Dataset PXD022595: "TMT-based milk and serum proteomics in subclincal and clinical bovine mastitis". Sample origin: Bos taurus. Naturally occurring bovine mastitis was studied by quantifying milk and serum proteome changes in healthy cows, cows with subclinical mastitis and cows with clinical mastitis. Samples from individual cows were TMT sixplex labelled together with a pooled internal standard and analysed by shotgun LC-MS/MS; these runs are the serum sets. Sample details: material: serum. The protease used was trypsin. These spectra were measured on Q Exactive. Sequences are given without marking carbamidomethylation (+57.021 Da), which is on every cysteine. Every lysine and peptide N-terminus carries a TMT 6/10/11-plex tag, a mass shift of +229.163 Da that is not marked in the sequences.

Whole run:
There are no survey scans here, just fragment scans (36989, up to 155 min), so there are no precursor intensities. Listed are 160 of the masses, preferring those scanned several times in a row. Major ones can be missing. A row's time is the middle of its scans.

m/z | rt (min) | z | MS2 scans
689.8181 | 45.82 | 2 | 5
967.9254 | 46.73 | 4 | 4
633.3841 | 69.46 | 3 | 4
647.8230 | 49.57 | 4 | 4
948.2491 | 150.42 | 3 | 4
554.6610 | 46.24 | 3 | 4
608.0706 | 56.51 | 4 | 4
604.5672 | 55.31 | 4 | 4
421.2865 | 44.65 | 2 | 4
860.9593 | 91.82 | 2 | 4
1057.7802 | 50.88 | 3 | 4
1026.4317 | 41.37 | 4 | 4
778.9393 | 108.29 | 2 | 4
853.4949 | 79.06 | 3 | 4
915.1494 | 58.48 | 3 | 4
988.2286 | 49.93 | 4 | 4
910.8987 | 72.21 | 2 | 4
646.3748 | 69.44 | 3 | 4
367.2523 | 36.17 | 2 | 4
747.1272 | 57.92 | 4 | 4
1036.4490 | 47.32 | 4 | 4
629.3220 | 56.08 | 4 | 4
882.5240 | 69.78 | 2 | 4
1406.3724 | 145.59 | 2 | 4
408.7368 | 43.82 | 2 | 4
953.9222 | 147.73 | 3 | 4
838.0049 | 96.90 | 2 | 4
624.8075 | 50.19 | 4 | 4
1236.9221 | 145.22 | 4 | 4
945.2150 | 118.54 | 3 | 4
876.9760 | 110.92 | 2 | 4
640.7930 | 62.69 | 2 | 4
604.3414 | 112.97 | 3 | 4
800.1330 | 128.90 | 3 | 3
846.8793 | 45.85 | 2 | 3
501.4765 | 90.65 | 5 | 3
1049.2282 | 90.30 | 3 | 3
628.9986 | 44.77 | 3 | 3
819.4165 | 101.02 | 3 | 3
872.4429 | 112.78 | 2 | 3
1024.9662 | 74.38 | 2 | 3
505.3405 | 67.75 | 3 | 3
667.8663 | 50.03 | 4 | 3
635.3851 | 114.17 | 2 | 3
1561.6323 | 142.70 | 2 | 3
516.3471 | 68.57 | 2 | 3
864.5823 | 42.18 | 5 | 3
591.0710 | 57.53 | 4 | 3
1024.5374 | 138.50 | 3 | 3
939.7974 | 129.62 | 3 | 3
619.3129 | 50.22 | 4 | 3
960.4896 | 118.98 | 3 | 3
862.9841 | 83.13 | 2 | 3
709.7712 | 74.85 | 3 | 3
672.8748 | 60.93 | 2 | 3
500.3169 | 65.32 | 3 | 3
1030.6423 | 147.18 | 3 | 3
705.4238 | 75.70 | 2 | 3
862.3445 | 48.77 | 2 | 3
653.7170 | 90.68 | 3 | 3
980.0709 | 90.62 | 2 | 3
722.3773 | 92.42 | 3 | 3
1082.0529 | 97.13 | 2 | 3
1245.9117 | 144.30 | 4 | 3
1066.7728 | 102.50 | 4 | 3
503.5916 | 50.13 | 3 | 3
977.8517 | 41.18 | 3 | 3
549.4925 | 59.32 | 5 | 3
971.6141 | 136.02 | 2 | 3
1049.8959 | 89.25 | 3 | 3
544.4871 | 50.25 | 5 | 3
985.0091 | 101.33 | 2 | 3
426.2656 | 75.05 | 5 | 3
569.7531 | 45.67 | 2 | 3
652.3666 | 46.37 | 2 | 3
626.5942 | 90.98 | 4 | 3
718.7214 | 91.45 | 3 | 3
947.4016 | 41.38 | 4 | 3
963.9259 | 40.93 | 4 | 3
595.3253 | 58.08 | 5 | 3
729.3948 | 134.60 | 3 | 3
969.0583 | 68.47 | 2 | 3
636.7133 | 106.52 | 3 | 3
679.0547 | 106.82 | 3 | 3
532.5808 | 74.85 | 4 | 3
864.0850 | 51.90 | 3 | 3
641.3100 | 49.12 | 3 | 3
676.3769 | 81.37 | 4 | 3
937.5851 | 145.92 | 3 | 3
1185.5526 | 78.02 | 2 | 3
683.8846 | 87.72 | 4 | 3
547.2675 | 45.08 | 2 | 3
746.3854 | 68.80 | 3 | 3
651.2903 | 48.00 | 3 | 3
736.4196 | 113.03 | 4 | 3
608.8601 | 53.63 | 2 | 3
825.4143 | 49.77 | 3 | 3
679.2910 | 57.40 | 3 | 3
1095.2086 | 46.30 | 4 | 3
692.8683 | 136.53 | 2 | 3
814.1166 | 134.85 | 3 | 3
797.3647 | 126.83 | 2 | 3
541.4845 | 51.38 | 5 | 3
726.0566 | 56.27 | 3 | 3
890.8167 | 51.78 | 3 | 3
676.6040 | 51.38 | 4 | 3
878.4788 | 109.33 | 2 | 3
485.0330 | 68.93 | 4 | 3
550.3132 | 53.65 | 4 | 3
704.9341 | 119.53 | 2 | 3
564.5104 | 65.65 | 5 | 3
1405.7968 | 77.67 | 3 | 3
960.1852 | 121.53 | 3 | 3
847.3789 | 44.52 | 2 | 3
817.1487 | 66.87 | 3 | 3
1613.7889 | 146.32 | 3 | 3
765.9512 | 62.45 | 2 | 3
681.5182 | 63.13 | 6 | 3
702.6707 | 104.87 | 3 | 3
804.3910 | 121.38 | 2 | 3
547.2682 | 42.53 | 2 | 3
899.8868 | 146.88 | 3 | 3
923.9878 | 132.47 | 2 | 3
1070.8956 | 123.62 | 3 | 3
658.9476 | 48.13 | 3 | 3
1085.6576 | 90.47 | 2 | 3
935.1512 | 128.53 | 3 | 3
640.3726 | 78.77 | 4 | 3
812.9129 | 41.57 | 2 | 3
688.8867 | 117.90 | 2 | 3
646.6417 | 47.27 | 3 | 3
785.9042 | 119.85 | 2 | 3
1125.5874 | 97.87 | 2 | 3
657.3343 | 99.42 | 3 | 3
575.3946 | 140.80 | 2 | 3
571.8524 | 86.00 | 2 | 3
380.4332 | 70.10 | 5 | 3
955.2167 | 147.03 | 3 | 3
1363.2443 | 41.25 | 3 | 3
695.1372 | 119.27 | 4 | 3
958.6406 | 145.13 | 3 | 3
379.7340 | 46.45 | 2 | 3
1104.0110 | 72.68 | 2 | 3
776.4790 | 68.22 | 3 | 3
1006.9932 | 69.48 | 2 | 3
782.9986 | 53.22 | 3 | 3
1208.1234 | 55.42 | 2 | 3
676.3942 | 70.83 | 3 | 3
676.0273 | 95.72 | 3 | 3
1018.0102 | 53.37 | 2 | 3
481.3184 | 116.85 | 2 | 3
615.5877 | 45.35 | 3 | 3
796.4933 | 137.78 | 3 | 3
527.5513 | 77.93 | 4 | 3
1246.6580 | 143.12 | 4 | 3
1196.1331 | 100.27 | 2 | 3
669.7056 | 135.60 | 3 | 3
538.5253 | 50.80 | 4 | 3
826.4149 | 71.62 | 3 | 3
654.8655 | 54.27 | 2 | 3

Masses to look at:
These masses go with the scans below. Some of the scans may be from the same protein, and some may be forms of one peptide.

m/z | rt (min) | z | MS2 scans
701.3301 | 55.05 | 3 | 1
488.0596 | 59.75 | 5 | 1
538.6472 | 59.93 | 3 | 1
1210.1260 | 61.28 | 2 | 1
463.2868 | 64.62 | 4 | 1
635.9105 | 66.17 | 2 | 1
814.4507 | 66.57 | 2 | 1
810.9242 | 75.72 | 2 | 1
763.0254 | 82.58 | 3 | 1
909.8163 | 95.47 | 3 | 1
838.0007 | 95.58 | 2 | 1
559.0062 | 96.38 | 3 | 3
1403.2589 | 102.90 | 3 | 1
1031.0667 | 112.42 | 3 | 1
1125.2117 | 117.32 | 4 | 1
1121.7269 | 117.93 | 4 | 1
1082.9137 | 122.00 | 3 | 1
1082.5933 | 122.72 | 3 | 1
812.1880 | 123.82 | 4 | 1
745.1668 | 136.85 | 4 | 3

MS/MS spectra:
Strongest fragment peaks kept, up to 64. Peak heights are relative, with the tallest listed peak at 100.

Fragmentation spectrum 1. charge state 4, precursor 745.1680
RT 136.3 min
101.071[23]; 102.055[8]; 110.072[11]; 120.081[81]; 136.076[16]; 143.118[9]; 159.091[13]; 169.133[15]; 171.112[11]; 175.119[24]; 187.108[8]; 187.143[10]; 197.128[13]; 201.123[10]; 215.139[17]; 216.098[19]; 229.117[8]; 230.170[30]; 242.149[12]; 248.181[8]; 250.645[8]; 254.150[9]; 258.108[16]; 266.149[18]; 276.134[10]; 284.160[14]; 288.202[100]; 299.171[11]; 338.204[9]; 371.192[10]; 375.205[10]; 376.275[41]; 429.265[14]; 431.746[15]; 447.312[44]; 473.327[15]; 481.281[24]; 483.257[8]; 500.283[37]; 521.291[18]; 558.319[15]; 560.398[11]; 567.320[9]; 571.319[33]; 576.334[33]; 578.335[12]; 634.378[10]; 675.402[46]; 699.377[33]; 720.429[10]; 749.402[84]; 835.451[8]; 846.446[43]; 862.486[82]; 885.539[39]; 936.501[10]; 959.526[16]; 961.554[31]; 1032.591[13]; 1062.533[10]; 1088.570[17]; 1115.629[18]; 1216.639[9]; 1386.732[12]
Peptide call: AQFVPLPVSVSVEFAVAATDCIAK
ID confidence: 90%
Source protein: Alpha-2-HS-glycoprotein (AHSG, P12763)
Peaks accounted for:
* 101.071 = imm Q
* 102.055 = imm E
* 120.081 = imm F
* 230.170 = whole tag
* 242.149 = AVA internal
* 266.149 = PVS-H2O internal
* 284.160 = PVS internal
* 375.205 = QFV internal
* 376.275 = y1
* 429.265 = b2
* 447.312 = y2
* 558.319 = b3-H2O
* 560.398 = y3
* 576.334 = b3
* 675.402 = b4
* 720.429 = y4
* 835.451 = y5
* 885.539 = b6
* 936.501 = y6

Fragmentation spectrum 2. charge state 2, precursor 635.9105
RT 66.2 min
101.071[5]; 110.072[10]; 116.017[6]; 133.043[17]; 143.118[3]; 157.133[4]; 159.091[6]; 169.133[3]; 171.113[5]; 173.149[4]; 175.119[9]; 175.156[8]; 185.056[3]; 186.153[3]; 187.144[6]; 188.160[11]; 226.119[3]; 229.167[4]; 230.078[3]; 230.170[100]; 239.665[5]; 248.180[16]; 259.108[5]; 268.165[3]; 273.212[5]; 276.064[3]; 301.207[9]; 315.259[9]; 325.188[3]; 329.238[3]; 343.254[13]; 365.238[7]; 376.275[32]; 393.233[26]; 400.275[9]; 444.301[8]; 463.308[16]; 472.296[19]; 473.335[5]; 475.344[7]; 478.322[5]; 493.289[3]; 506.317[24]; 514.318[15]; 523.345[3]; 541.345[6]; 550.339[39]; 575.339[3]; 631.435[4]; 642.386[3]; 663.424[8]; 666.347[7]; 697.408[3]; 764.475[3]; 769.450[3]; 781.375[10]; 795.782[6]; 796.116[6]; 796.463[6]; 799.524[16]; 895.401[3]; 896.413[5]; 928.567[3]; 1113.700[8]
Peptide call: LEPAGVVK
ID confidence: 99%
Source protein: Coagulation factor XII (F12, P98140)
Peaks accounted for:
* 226.119 = PAG internal
* 230.170 = whole tag
* 315.259 = a1
* 325.188 = PAGV internal
* 343.254 = b1
* 376.275 = y1
* 444.301 = a2
* 472.296 = b2
* 475.344 = y2
* 631.435 = y4
* 697.408 = b5
* 799.524 = y6
* 928.567 = y7
Looks chimeric with: YICDNQDTISSK, 3+, precursor 634.66. Ions: y2 463.308, b2 506.317, y3 550.339, y4 663.424, b3 666.347, y5 764.475, b4 781.375

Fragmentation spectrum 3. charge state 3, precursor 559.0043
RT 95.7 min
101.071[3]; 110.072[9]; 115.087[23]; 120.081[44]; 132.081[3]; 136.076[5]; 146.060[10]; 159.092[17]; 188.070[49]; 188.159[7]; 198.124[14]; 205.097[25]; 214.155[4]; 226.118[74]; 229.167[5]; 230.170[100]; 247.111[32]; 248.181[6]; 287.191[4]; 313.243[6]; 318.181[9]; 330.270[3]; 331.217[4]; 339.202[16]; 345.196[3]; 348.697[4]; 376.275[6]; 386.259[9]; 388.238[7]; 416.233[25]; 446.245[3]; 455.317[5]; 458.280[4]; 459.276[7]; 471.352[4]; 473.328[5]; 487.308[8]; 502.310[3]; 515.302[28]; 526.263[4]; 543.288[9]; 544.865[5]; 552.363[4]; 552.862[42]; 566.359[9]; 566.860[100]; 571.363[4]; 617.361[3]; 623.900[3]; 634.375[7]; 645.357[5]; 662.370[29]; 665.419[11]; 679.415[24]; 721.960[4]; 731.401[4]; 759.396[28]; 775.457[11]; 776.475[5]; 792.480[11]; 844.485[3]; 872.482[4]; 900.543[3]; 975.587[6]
Peptide call: GEVFIKPQLW
ID confidence: 99%
Source protein: Pentraxin family member (CRP, C4T8B4)
Peaks accounted for:
* 101.071 = imm Q
* 120.081 = imm F
* 159.092 = imm W
* 205.097 = y1
* 230.170 = whole tag
* 287.191 = b1
* 318.181 = y2
* 339.202 = PQL internal
* 388.238 = a2
* 416.233 = b2
* 487.308 = a3
* 515.302 = b3
* 526.263 = y4-NH3
* 543.288 = y4
* 566.860 = b6^2
* 634.375 = a4
* 662.370 = b4
* 679.415 = b8^2
* 775.457 = b5
* 900.543 = y5

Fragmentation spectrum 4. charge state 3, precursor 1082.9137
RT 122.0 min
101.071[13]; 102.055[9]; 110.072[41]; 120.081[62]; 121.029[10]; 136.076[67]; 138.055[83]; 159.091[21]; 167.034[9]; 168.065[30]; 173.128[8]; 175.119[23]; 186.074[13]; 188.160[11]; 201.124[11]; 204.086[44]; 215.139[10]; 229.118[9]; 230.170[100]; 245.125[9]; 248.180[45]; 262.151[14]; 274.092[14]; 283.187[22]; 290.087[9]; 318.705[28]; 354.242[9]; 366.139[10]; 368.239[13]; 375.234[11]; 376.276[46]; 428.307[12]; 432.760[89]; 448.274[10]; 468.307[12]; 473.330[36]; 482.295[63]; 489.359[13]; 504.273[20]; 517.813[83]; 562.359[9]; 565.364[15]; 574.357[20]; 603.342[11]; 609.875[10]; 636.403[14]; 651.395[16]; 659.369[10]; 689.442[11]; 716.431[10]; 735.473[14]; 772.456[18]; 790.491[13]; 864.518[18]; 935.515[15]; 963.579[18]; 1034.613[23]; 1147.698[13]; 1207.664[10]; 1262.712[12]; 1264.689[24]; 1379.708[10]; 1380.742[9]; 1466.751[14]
Peptide call: VVHAVEVALATFNAESN(+0.98)GSYLQLVEISR
ID confidence: 98%
Source protein: Alpha-2-HS-glycoprotein (AHSG, P12763)
Peaks accounted for:
* 101.071 = imm Q
* 102.055 = imm E
* 110.072 = imm H
* 120.081 = imm F
* 136.076 = imm Y
* 173.128 = IS-CO internal
* 175.119 = y1
* 201.124 = IS internal
* 229.118 = VE internal
* 230.170 = whole tag
* 245.125 = y2-NH3
* 262.151 = y2
* 283.187 = b3^2
* 318.705 = b4^2
* 368.239 = b5^2
* 375.234 = y3
* 428.307 = b2
* 432.760 = b6^2
* 482.295 = b7^2
* 504.273 = y4
* 517.813 = b8^2
* 565.364 = b3
* 574.357 = b9^2
* 603.342 = y5
* 609.875 = b10^2
* 636.403 = b4
* 651.395 = b11-H2O^2
* 716.431 = y6
* 735.473 = b5
* 864.518 = b6
* 963.579 = b7
* 1034.613 = b8
* 1147.698 = b9
* 1207.664 = y10
* 1264.689 = y11
* 1379.708 = y12
* 1466.751 = y13

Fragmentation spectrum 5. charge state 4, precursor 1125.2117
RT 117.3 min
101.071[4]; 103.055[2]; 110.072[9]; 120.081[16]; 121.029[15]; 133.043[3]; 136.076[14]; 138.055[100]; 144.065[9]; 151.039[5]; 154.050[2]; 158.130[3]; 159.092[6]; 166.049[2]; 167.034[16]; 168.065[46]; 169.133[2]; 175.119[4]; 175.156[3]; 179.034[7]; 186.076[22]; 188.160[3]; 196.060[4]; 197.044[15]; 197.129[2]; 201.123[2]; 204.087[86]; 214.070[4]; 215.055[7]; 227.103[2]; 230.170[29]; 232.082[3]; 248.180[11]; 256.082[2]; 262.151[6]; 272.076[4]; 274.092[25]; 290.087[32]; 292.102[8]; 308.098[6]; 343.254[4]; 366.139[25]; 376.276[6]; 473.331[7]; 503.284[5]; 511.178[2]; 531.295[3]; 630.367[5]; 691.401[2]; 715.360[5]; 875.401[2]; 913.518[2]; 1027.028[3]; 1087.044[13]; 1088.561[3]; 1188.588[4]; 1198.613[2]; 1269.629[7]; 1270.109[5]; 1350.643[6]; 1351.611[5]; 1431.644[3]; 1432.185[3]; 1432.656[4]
Peptide call: LCPDCPLLAPLNDSR, glycosylated (about 2528 Da of glycan, composition uncertain)
ID confidence: 90%
Source protein: Alpha-2-HS-glycoprotein (AHSG, P12763)
Peaks accounted for:
* 133.043 = imm C(cam)
* 138.055 = oxonium HexNAc fragment
* 144.065 = oxonium HexNAc fragment
* 168.065 = oxonium HexNAc-2H2O
* 175.119 = y1
* 186.076 = oxonium HexNAc-H2O
* 204.087 = oxonium HexNAc
* 230.170 = whole tag
* 262.151 = y2
* 274.092 = oxonium NeuAc-H2O
* 290.087 = oxonium NeuGc-H2O
* 292.102 = oxonium NeuAc
* 308.098 = oxonium NeuGc
* 343.254 = b1
* 366.139 = oxonium HexHexNAc
* 503.284 = b2
* 715.360 = b4
* 875.401 = b5
* 1087.044 = Y1^2
* 1188.588 = Y2^2
* 1198.613 = b8
* 1350.643 = Y4^2

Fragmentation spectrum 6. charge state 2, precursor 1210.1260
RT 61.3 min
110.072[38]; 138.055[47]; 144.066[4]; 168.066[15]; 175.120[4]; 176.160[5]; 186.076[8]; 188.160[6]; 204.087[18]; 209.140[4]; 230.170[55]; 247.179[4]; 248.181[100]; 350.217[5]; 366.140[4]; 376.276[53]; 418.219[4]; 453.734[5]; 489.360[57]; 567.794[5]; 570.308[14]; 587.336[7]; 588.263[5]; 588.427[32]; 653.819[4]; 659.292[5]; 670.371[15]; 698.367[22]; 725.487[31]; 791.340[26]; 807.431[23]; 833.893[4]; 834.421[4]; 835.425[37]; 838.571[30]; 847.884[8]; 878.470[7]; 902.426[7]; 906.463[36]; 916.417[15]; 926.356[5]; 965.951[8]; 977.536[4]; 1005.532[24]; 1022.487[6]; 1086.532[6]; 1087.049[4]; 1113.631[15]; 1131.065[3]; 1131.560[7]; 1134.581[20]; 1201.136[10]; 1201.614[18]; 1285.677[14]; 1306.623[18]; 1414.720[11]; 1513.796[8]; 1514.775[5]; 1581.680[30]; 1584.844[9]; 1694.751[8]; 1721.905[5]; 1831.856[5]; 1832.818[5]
Peptide call: QQTQ(-17.03)HAVEGDCDIHVLK
ID confidence: 55%
Runners-up: Q(-17.03)QTQHAVEGDCDIHVLK (prob. 10%); QQ(-17.03)TQHAVEGDCDIHVLK (prob. 10%)
The site of the modification is ambiguous.
Source protein: Alpha-2-HS-glycoprotein (AHSG, P12763), if the peptide is right
Peaks accounted for (best match):
* 110.072 = imm H
* 230.170 = whole tag
* 350.217 = IHV internal
* 376.276 = y1
* 489.360 = y2
* 567.794 = b8^2
* 570.308 = b3-NH3
* 587.336 = b3
* 588.427 = y3
* 653.819 = b10^2
* 670.371 = a4
* 698.367 = b4
* 725.487 = y4
* 791.340 = b12^2
* 807.431 = a5
* 835.425 = b5
* 838.571 = y5
* 847.884 = b13^2
* 878.470 = a6
* 906.463 = b6
* 916.417 = b14^2
* 965.951 = b15^2
* 977.536 = a7
* 1005.532 = b7
* 1022.487 = b16^2
* 1113.631 = y7
* 1134.581 = b8
* 1201.614 = p-NH3^2
* 1285.677 = y9
* 1306.623 = b10
* 1414.720 = y10
* 1513.796 = y11
* 1581.680 = b12
* 1584.844 = y12
* 1694.751 = b13

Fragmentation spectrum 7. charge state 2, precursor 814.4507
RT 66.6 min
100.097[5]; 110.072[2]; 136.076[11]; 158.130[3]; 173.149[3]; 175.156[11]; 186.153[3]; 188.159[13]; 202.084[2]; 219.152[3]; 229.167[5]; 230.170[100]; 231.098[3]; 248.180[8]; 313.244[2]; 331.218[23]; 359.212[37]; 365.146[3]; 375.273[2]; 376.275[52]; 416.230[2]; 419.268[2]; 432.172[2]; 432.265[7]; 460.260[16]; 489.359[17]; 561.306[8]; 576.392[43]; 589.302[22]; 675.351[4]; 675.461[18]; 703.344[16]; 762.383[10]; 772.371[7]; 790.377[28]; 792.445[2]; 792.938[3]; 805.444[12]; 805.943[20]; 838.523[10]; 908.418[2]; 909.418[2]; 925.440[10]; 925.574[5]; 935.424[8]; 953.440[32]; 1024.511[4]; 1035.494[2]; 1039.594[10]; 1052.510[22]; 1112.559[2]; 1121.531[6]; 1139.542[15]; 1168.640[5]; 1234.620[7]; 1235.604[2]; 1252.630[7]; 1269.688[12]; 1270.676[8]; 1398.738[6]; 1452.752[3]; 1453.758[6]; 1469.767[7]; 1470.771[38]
Peptide call: ETENSYVSLK
ID confidence: 99%
Source protein: Pentraxin family member (CRP, C4T8B4)
Peaks accounted for:
* 136.076 = imm Y
* 202.084 = NS internal
* 230.170 = whole tag
* 231.098 = TE internal
* 331.218 = a1
* 359.212 = b1
* 365.146 = NSY internal
* 376.275 = y1
* 432.172 = TENS internal
* 432.265 = a2
* 460.260 = b2
* 489.359 = y2
* 561.306 = a3
* 576.392 = y3
* 589.302 = b3
* 675.351 = a4
* 675.461 = y4
* 703.344 = b4
* 762.383 = a5
* 772.371 = b5-H2O
* 790.377 = b5
* 805.444 = p-H2O^2
* 805.943 = p-NH3^2
* 838.523 = y5
* 925.440 = a6
* 935.424 = b6-H2O
* 953.440 = b6
* 1024.511 = a7
* 1039.594 = y7
* 1052.510 = b7
* 1121.531 = b8-H2O
* 1139.542 = b8
* 1168.640 = y8
* 1234.620 = b9-H2O
* 1235.604 = b9-NH3
* 1252.630 = b9
* 1269.688 = y9

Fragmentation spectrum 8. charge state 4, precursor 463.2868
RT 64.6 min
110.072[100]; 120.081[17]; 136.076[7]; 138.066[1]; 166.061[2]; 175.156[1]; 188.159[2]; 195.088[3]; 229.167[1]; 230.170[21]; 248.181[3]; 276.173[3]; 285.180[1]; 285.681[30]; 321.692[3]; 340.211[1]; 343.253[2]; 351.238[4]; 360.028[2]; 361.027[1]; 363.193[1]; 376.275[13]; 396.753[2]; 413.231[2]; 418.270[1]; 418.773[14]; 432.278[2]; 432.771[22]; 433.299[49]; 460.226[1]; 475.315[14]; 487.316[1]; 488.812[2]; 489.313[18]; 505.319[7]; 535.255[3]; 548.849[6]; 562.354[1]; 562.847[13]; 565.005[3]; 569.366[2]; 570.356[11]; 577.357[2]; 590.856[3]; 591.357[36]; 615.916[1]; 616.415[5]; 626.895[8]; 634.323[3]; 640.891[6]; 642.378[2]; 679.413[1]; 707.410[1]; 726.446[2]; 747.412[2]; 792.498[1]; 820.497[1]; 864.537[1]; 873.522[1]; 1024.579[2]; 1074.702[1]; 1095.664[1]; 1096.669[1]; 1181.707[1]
Peptide call: GKGYIFGVHGK
ID confidence: 99%
Source protein: Pentraxin family member (CRP, C4T8B4)
Peaks accounted for:
* 110.072 = imm H
* 120.081 = imm F
* 136.076 = imm Y
* 195.088 = HG internal
* 230.170 = whole tag
* 285.681 = y3^2
* 351.238 = b3^2
* 376.275 = y1
* 432.771 = b4^2
* 433.299 = y2
* 489.313 = b5^2
* 562.847 = b6^2
* 570.356 = y3
* 591.357 = b7^2
* 640.891 = b8^2
* 726.446 = y5
* 864.537 = b4
* 873.522 = y6
* 1181.707 = b7

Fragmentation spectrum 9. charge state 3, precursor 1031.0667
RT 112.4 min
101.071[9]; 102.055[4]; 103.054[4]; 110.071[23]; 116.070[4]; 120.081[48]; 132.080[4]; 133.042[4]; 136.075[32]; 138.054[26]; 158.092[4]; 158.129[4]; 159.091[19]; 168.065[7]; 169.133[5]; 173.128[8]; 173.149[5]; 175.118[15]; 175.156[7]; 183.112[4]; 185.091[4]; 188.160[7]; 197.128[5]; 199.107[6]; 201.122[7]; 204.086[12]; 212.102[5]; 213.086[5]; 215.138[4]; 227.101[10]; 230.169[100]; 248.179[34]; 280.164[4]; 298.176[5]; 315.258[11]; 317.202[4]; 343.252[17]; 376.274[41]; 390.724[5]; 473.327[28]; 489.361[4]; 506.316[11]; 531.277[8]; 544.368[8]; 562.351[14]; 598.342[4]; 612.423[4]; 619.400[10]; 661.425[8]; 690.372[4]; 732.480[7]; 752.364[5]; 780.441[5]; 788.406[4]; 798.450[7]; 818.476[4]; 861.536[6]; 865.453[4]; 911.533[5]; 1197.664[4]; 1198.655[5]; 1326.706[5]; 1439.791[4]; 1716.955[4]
Peptide call: no confident match

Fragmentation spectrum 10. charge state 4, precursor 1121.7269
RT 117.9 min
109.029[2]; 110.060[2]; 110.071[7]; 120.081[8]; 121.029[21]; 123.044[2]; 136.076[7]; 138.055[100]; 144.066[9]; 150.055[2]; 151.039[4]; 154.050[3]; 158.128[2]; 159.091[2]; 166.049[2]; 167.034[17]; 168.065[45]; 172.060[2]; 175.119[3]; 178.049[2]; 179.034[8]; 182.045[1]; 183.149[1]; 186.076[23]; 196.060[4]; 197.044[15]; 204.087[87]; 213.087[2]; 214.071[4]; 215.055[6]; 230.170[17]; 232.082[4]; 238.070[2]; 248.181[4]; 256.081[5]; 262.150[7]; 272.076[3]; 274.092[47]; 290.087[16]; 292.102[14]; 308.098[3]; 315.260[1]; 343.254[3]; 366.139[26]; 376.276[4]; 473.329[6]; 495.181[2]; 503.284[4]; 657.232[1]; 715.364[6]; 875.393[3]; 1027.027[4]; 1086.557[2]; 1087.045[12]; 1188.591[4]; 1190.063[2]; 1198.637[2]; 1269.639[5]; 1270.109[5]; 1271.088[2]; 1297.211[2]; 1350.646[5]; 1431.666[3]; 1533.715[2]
Peptide call: LCPDCPLLAPLN(+2511.86)DSR at M+2
ID confidence: 90%
Source protein: Alpha-2-HS-glycoprotein (AHSG, P12763)
Peaks accounted for:
* 138.055 = oxonium HexNAc fragment
* 144.066 = oxonium HexNAc fragment
* 168.065 = oxonium HexNAc-2H2O
* 175.119 = y1
* 186.076 = oxonium HexNAc-H2O
* 204.087 = oxonium HexNAc
* 213.087 = PD internal
* 230.170 = whole tag
* 262.150 = y2
* 274.092 = oxonium NeuAc-H2O
* 290.087 = oxonium NeuGc-H2O
* 292.102 = oxonium NeuAc
* 308.098 = oxonium NeuGc
* 315.260 = a1
* 343.254 = b1
* 366.139 = oxonium HexHexNAc
* 503.284 = b2
* 657.232 = oxonium HexHexNAcNeuAc
* 715.364 = b4
* 875.393 = b5
* 1087.045 = Y1^2
* 1188.591 = Y2^2
* 1350.646 = Y4^2
* 1431.666 = Y5^2

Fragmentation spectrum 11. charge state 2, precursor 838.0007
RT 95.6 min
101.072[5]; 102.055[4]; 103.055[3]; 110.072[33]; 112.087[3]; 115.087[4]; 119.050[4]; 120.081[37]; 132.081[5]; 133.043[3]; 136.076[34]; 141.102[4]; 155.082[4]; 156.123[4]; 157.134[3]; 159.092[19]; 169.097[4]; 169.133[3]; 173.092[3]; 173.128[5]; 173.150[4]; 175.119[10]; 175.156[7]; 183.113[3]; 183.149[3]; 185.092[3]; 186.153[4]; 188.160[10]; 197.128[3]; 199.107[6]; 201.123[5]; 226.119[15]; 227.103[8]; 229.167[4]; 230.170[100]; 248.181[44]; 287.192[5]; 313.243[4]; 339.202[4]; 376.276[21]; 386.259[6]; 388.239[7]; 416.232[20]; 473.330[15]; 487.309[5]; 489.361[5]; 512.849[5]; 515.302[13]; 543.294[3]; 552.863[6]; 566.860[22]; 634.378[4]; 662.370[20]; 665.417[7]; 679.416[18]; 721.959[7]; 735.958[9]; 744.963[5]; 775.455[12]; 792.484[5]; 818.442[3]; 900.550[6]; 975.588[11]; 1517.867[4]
Same neutral mass as scan 3, at another charge and at about the same time. Shared peaks include scan 3's b2, b3, b4, b5, b6^2, b8^2, y4 and y5.
Peptide call: GEVFIKPQLW
ID confidence: 99%
Source protein: Pentraxin family member (CRP, C4T8B4)
Peaks accounted for:
* 101.072 = imm Q
* 102.055 = imm E
* 120.081 = imm F
* 159.092 = imm W
* 230.170 = whole tag
* 287.192 = b1
* 339.202 = PQL internal
* 388.239 = a2
* 416.232 = b2
* 487.309 = a3
* 515.302 = b3
* 543.294 = y4
* 566.860 = b6^2
* 634.378 = a4
* 662.370 = b4
* 679.416 = b8^2
* 735.958 = b9^2
* 775.455 = b5
* 900.550 = y5

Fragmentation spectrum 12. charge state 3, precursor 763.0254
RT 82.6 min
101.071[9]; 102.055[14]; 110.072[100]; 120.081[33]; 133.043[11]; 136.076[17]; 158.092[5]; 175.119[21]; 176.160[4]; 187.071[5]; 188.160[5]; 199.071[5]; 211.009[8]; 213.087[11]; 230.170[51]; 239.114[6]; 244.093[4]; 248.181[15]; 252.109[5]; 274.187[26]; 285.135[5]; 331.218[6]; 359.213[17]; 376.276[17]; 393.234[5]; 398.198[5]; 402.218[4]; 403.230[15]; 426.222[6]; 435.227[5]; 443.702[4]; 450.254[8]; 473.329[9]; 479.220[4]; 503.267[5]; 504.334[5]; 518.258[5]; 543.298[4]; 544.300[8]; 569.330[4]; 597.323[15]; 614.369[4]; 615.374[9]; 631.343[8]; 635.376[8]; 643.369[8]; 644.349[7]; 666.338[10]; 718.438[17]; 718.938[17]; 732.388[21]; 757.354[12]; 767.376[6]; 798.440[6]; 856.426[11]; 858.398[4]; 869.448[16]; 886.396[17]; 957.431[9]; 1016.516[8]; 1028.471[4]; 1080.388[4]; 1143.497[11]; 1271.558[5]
Peptide call: YGFCEAADQFHTLDEVR
ID confidence: 99%
Source protein: Complement component C8 gamma chain (C8G, A0A3Q1MRQ2)
Peaks accounted for:
* 101.071 = imm Q
* 102.055 = imm E
* 110.072 = imm H
* 120.081 = imm F
* 133.043 = imm C(cam)
* 136.076 = imm Y
* 158.092 = y1-NH3
* 175.119 = y1
* 187.071 = AD internal
* 230.170 = whole tag
* 239.114 = HT internal
* 244.093 = DQ internal
* 274.187 = y2
* 285.135 = FH internal
* 393.234 = b1
* 403.230 = y3
* 426.222 = y7-H2O^2
* 435.227 = y7^2
* 450.254 = b2
* 518.258 = y4
* 569.330 = a3
* 597.323 = b3
* 631.343 = y5
* 732.388 = y6
* 757.354 = b4
* 858.398 = a5
* 869.448 = y7
* 886.396 = b5
* 957.431 = b6
* 1016.516 = y8
* 1028.471 = b7
* 1143.497 = b8
* 1271.558 = b9

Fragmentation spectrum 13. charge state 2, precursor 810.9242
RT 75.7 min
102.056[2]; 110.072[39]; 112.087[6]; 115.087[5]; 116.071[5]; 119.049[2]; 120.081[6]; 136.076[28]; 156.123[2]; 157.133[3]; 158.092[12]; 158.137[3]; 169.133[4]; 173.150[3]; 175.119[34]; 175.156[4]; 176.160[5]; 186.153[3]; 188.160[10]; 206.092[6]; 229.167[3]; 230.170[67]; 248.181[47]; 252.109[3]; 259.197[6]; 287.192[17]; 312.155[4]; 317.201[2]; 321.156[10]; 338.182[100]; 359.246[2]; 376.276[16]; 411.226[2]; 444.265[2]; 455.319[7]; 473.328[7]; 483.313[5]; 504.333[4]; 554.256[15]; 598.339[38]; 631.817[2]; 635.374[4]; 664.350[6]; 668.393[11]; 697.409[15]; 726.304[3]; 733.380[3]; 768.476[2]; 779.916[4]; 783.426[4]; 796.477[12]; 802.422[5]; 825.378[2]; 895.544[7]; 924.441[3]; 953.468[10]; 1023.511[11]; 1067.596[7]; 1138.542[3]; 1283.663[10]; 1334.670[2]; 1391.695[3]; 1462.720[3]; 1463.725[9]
Peptide call: GPVDVVVGDTDYR
ID confidence: 99%
Source protein: Complement component C8 gamma chain (C8G, A0A3Q1MRQ2)
Peaks accounted for:
* 112.087 = imm R-NH3
* 136.076 = imm Y
* 158.092 = y1-NH3
* 175.119 = y1
* 230.170 = whole tag
* 259.197 = a1
* 287.192 = b1
* 312.155 = PVD internal
* 321.156 = y2-NH3
* 338.182 = y2
* 411.226 = PVDV internal
* 455.319 = a3
* 483.313 = b3
* 554.256 = y4
* 598.339 = b4
* 697.409 = b5
* 726.304 = y6
* 768.476 = a6
* 796.477 = b6
* 825.378 = y7
* 895.544 = b7
* 924.441 = y8
* 1023.511 = y9
* 1067.596 = b9
* 1138.542 = y10
* 1283.663 = b11
* 1334.670 = y12

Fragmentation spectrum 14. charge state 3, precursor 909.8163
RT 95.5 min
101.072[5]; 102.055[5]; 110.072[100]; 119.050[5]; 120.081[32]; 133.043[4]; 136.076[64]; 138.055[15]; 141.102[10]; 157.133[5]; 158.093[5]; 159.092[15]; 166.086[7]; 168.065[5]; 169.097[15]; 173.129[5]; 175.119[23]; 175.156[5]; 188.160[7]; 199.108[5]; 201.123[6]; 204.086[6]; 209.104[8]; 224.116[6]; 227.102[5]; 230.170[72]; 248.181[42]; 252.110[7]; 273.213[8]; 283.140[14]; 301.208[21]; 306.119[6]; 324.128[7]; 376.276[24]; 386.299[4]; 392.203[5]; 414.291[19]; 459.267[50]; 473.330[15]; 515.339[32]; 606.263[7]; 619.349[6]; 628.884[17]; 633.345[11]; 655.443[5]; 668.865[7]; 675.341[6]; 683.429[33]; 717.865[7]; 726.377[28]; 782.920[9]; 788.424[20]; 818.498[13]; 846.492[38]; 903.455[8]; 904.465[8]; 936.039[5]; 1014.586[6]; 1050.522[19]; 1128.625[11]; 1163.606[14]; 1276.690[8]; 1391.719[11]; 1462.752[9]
Peptide call: AITPAYPANHADIIFDITDGNLR
ID confidence: 99%
Source protein: Fibulin-1 (FBLN1, A0A3Q1MJB2)
Peaks accounted for:
* 110.072 = imm H
* 120.081 = imm F
* 136.076 = imm Y
* 141.102 = PA-CO internal
* 158.093 = y1-NH3
* 169.097 = PA internal
* 175.119 = y1
* 199.108 = TP internal
* 209.104 = HA internal
* 224.116 = NH-CO internal
* 230.170 = whole tag
* 252.110 = NH internal
* 273.213 = a1
* 283.140 = PAN internal
* 301.208 = b1
* 324.128 = HAD internal
* 386.299 = a2
* 414.291 = b2
* 459.267 = y4
* 515.339 = b3
* 606.263 = PANHAD internal
* 633.345 = b10^2
* 668.865 = b11^2
* 675.341 = y6
* 683.429 = b5
* 717.865 = b12-NH3^2
* 726.377 = b12^2
* 782.920 = b13^2
* 788.424 = y7
* 818.498 = a6
* 846.492 = b6
* 903.455 = y8
* 904.465 = y8 13C
* 1014.586 = b8
* 1050.522 = y9
* 1128.625 = b9
* 1163.606 = y10
* 1276.690 = y11
* 1391.719 = y12
* 1462.752 = y13

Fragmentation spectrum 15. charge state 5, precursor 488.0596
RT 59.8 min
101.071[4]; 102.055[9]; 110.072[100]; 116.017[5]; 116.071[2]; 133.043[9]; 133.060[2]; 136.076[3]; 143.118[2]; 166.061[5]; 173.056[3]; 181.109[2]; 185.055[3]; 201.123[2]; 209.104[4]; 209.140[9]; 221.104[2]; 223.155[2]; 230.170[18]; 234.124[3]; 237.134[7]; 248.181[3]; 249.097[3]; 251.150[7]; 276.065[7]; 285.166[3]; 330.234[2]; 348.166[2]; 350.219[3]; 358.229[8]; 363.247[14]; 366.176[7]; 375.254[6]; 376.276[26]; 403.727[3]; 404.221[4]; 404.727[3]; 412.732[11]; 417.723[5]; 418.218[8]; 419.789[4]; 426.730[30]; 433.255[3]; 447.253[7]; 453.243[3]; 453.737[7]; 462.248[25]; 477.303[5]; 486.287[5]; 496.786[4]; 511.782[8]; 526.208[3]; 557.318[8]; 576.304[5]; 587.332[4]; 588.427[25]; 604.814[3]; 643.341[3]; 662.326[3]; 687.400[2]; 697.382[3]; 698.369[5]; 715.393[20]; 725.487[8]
Peptide call: QQTQHAVEGDCDIHVLK
ID confidence: 99%
Source protein: Alpha-2-HS-glycoprotein (AHSG, P12763)
Peaks accounted for:
* 101.071 = imm Q
* 102.055 = imm E
* 110.072 = imm H
* 133.043 = imm C(cam)
* 173.056 = GD internal
* 181.109 = HA-CO internal
* 209.104 = HA internal
* 209.140 = HV-CO internal
* 223.155 = IH-CO internal
* 230.170 = whole tag
* 237.134 = HV internal
* 251.150 = IH internal
* 276.065 = DC internal
* 330.234 = a1
* 350.219 = IHV internal
* 358.229 = b1
* 363.247 = y4^2
* 366.176 = DIH internal
* 376.276 = y1
* 417.723 = b5-H2O^2
* 418.218 = b5-NH3^2
* 419.789 = y5^2
* 426.730 = b5^2
* 453.243 = b6-H2O^2
* 453.737 = b6-NH3^2
* 462.248 = b6^2
* 477.303 = y6^2
* 486.287 = b2
* 511.782 = b7^2
* 526.208 = CDIH internal
* 557.318 = y7^2
* 576.304 = b8^2
* 587.332 = b3
* 588.427 = y3
* 604.814 = b9^2
* 643.341 = y9^2
* 662.326 = b10^2
* 687.400 = a4
* 697.382 = b4-H2O
* 698.369 = b4-NH3
* 715.393 = b4
* 725.487 = y4

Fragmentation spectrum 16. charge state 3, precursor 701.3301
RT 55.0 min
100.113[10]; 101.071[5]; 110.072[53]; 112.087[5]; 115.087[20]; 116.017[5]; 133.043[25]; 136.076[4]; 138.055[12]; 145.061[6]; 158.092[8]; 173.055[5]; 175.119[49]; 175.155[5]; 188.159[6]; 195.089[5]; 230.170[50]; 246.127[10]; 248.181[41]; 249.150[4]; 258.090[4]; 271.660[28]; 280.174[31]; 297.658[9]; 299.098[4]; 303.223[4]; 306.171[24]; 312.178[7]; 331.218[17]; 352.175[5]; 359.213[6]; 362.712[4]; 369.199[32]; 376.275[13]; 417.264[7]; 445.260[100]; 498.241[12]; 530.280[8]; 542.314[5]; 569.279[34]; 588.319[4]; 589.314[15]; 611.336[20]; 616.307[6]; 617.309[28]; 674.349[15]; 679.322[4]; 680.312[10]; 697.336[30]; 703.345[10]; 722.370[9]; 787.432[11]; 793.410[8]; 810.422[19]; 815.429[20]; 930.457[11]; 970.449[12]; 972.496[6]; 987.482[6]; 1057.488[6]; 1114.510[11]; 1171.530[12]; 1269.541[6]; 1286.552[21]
Peptide call: TNPCLN(+0.98)GGSCLQAEGHR at M+1
ID confidence: 90%
Source protein: Coagulation factor XII (F12, P98140)
Peaks accounted for:
* 101.071 = imm Q
* 110.072 = imm H
* 112.087 = imm R-NH3
* 133.043 = imm C(cam)
* 145.061 = GS internal
* 158.092 = y1-NH3
* 173.055 = N(+0.98)G internal
* 175.119 = y1
* 195.089 = GH internal
* 230.170 = whole tag
* 258.090 = PC internal
* 303.223 = a1
* 312.178 = y2
* 331.218 = b1
* 352.175 = y3-NH3
* 369.199 = y3
* 417.264 = a2
* 445.260 = b2
* 498.241 = y4
* 542.314 = b3
* 569.279 = y5
* 679.322 = y6-H2O
* 680.312 = y6-NH3
* 697.336 = y6
* 787.432 = a5
* 810.422 = y7
* 815.429 = b5
* 930.457 = b6
* 970.449 = y8
* 987.482 = b7
* 1057.488 = y9
* 1114.510 = y10
* 1171.530 = y11
* 1269.541 = y12-NH3
* 1286.552 = y12

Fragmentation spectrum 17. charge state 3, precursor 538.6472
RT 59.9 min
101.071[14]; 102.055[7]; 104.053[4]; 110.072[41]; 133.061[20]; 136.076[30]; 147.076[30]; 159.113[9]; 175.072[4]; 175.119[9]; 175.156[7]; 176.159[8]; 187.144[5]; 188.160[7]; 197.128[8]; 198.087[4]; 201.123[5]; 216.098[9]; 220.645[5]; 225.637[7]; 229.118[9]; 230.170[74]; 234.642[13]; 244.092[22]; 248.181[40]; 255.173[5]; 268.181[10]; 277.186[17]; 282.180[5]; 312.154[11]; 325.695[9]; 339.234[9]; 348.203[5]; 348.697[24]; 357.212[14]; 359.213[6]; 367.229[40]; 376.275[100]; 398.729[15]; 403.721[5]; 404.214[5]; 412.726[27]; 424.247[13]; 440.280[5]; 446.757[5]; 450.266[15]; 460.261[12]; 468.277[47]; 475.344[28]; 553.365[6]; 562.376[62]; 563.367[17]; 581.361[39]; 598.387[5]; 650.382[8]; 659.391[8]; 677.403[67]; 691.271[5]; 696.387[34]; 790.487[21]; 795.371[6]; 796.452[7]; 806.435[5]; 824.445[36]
Peptide call: HTLN(+0.98)QIDSVK
ID confidence: 99%
Source protein: Alpha-2-HS-glycoprotein (AHSG, P12763)
Peaks accounted for:
* 101.071 = imm Q
* 110.072 = imm H
* 201.123 = LN(+0.98)-CO internal
* 216.098 = N(+0.98)Q-CO internal
* 225.637 = b2-H2O^2
* 229.118 = LN(+0.98) internal
* 230.170 = whole tag
* 234.642 = b2^2
* 244.092 = N(+0.98)Q internal
* 282.180 = b3-H2O^2
* 339.234 = a1
* 348.697 = b4^2
* 367.229 = b1
* 376.275 = y1
* 403.721 = b5-H2O^2
* 404.214 = b5-NH3^2
* 412.726 = b5^2
* 440.280 = a2
* 450.266 = b2-H2O
* 460.261 = b6-H2O^2
* 468.277 = b2
* 475.344 = y2
* 553.365 = a3
* 562.376 = y3
* 581.361 = b3
* 659.391 = y4-H2O
* 677.403 = y4
* 696.387 = b4
* 790.487 = y5
* 796.452 = a5
* 806.435 = b5-H2O
* 824.445 = b5

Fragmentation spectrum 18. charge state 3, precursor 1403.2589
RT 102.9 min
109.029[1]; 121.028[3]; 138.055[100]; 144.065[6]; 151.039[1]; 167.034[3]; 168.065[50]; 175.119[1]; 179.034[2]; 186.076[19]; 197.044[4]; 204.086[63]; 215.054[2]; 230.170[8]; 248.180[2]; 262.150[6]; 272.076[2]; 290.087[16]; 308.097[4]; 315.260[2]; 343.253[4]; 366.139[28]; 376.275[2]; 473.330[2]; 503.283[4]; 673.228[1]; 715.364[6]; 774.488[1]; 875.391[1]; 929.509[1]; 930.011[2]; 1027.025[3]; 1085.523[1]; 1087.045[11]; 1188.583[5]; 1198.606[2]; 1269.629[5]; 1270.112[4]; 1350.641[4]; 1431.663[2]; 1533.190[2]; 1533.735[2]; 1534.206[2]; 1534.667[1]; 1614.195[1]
Peptide call: LCPDCPLLAPLN(+2236.76)DSR at M+1
ID confidence: 90%
Source protein: Alpha-2-HS-glycoprotein (AHSG, P12763)
Peaks accounted for:
* 138.055 = oxonium HexNAc fragment
* 144.065 = oxonium HexNAc fragment
* 168.065 = oxonium HexNAc-2H2O
* 175.119 = y1
* 186.076 = oxonium HexNAc-H2O
* 204.086 = oxonium HexNAc
* 230.170 = whole tag
* 262.150 = y2
* 290.087 = oxonium NeuGc-H2O
* 308.097 = oxonium NeuGc
* 315.260 = a1
* 343.253 = b1
* 366.139 = oxonium HexHexNAc
* 503.283 = b2
* 715.364 = b4
* 875.391 = b5
* 1085.523 = b7
* 1087.045 = Y1^2
* 1188.583 = Y2^2
* 1198.606 = b8
* 1269.629 = b9
* 1350.641 = Y4^2
* 1431.663 = Y5^2

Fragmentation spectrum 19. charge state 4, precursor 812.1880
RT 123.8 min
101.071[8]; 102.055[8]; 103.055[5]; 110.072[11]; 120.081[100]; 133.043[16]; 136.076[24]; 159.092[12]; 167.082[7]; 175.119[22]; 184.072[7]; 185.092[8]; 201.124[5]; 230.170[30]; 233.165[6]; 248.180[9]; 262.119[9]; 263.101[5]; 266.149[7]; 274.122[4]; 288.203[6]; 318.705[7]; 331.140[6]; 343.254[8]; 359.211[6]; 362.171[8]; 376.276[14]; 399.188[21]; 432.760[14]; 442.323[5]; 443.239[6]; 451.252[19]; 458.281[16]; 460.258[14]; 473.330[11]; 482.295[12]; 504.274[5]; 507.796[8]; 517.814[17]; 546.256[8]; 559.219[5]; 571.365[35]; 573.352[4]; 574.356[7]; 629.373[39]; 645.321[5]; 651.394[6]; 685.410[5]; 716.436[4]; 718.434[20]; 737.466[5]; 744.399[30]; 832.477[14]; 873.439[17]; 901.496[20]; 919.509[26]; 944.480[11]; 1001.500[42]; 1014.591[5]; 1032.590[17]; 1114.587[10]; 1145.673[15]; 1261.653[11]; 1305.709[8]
Compared with scan 4, the neutral mass is about 1.00 Da lighter. Shared peaks include that scan's b4^2, b6^2, b7^2, b8^2, b9^2, y1, y4 and y6.
Peptide call: VVHAVEVALATFNAESNGSYLQLVEISR
ID confidence: 90%
Source protein: Alpha-2-HS-glycoprotein (AHSG, P12763)
Peaks accounted for:
* 101.071 = imm Q
* 102.055 = imm E
* 110.072 = imm H
* 120.081 = imm F
* 136.076 = imm Y
* 175.119 = y1
* 230.170 = whole tag
* 318.705 = b4^2
* 432.760 = b6^2
* 482.295 = b7^2
* 504.274 = y4
* 517.814 = b8^2
* 574.356 = b9^2
* 651.394 = b11-H2O^2
* 716.436 = y6

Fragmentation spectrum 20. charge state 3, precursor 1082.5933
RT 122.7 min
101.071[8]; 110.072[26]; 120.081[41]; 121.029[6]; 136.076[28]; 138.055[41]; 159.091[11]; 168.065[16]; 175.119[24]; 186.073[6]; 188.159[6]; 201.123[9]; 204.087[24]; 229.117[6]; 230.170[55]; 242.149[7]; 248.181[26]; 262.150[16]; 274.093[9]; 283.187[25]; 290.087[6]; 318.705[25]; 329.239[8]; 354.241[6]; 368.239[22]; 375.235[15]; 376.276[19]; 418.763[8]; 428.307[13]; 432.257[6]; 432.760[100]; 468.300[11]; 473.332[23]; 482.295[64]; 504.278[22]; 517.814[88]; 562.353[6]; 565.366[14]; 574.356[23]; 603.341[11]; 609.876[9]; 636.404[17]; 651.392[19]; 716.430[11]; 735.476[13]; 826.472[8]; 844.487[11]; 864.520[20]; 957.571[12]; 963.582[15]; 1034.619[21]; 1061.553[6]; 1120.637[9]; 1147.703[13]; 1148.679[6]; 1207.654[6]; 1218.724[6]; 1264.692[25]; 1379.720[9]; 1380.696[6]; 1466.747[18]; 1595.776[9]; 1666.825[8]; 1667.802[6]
Same neutral mass as scan 19, in a different charge state. The peaks in common include that scan's b4^2, b6^2, b7^2, b8^2, b9^2, y1, y4 and y6.
Peptide call: VVHAVEVALATFNAESNGSYLQLVEISR
ID confidence: 90%
Source protein: Alpha-2-HS-glycoprotein (AHSG, P12763)
Peaks accounted for:
* 101.071 = imm Q
* 110.072 = imm H
* 120.081 = imm F
* 136.076 = imm Y
* 175.119 = y1
* 201.123 = IS internal
* 229.117 = VE internal
* 230.170 = whole tag
* 242.149 = LQ internal
* 262.150 = y2
* 283.187 = b3^2
* 318.705 = b4^2
* 329.239 = b1
* 368.239 = b5^2
* 375.235 = y3
* 428.307 = b2
* 432.760 = b6^2
* 482.295 = b7^2
* 504.278 = y4
* 517.814 = b8^2
* 565.366 = b3
* 574.356 = b9^2
* 603.341 = y5
* 609.876 = b10^2
* 636.404 = b4
* 651.392 = b11-H2O^2
* 716.430 = y6
* 735.476 = b5
* 826.472 = b14^2
* 844.487 = y7
* 864.520 = b6
* 957.571 = y8
* 963.582 = b7
* 1034.619 = b8
* 1120.637 = y9
* 1147.703 = b9
* 1264.692 = y11

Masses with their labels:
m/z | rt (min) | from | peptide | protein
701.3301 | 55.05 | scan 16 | TNPCLN(+0.98)GGSCLQAEGHR at M+1 | F12
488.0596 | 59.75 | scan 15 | QQTQHAVEGDCDIHVLK | AHSG
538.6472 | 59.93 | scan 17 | HTLN(+0.98)QIDSVK | AHSG
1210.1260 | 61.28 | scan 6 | QQTQ(-17.03)HAVEGDCDIHVLK (uncertain) | AHSG, if the peptide is right
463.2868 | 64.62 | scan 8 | GKGYIFGVHGK | CRP
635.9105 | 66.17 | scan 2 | LEPAGVVK | F12
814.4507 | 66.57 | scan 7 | ETENSYVSLK | CRP
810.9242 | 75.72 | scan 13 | GPVDVVVGDTDYR | C8G
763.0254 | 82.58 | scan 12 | YGFCEAADQFHTLDEVR | C8G
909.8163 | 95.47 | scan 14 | AITPAYPANHADIIFDITDGNLR | FBLN1
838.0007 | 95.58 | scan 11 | GEVFIKPQLW | CRP
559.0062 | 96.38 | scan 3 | GEVFIKPQLW | CRP
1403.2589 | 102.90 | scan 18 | LCPDCPLLAPLN(+2236.76)DSR at M+1 | AHSG
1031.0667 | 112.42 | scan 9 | unknown | -
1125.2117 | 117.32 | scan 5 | LCPDCPLLAPLNDSR with an N-glycan of about 2528 Da, composition not settled | AHSG
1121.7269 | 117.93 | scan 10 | LCPDCPLLAPLN(+2511.86)DSR at M+2 | AHSG
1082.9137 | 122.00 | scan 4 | VVHAVEVALATFNAESN(+0.98)GSYLQLVEISR | AHSG
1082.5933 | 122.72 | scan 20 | VVHAVEVALATFNAESNGSYLQLVEISR | AHSG
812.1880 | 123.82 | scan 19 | VVHAVEVALATFNAESNGSYLQLVEISR | AHSG
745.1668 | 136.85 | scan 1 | AQFVPLPVSVSVEFAVAATDCIAK | AHSG

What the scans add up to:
- Scans 1, 4, 5, 10, 15, 17, 18, 19 and 20: 5 peptides of Alpha-2-HS-glycoprotein (AHSG, P12763). These scans cover residues 58-67, 104-120 and 145-211 of its 359 residues. Scan 6 may belong here too.
- Scans 2 and 16: 2 peptides of Coagulation factor XII (F12, P98140). These scans cover residues 153-160 and 180-196 of its 612 residues.
- Scans 3, 7, 8 and 11: 3 peptides of Pentraxin family member (CRP, C4T8B4). These scans cover residues 33-42, 89-99 and 215-224 of its 224 residues.
- Scans 12 and 13: 2 peptides of Complement component C8 gamma chain (C8G, A0A3Q1MRQ2). These scans cover residues 271-283 and 335-351 of its 352 residues.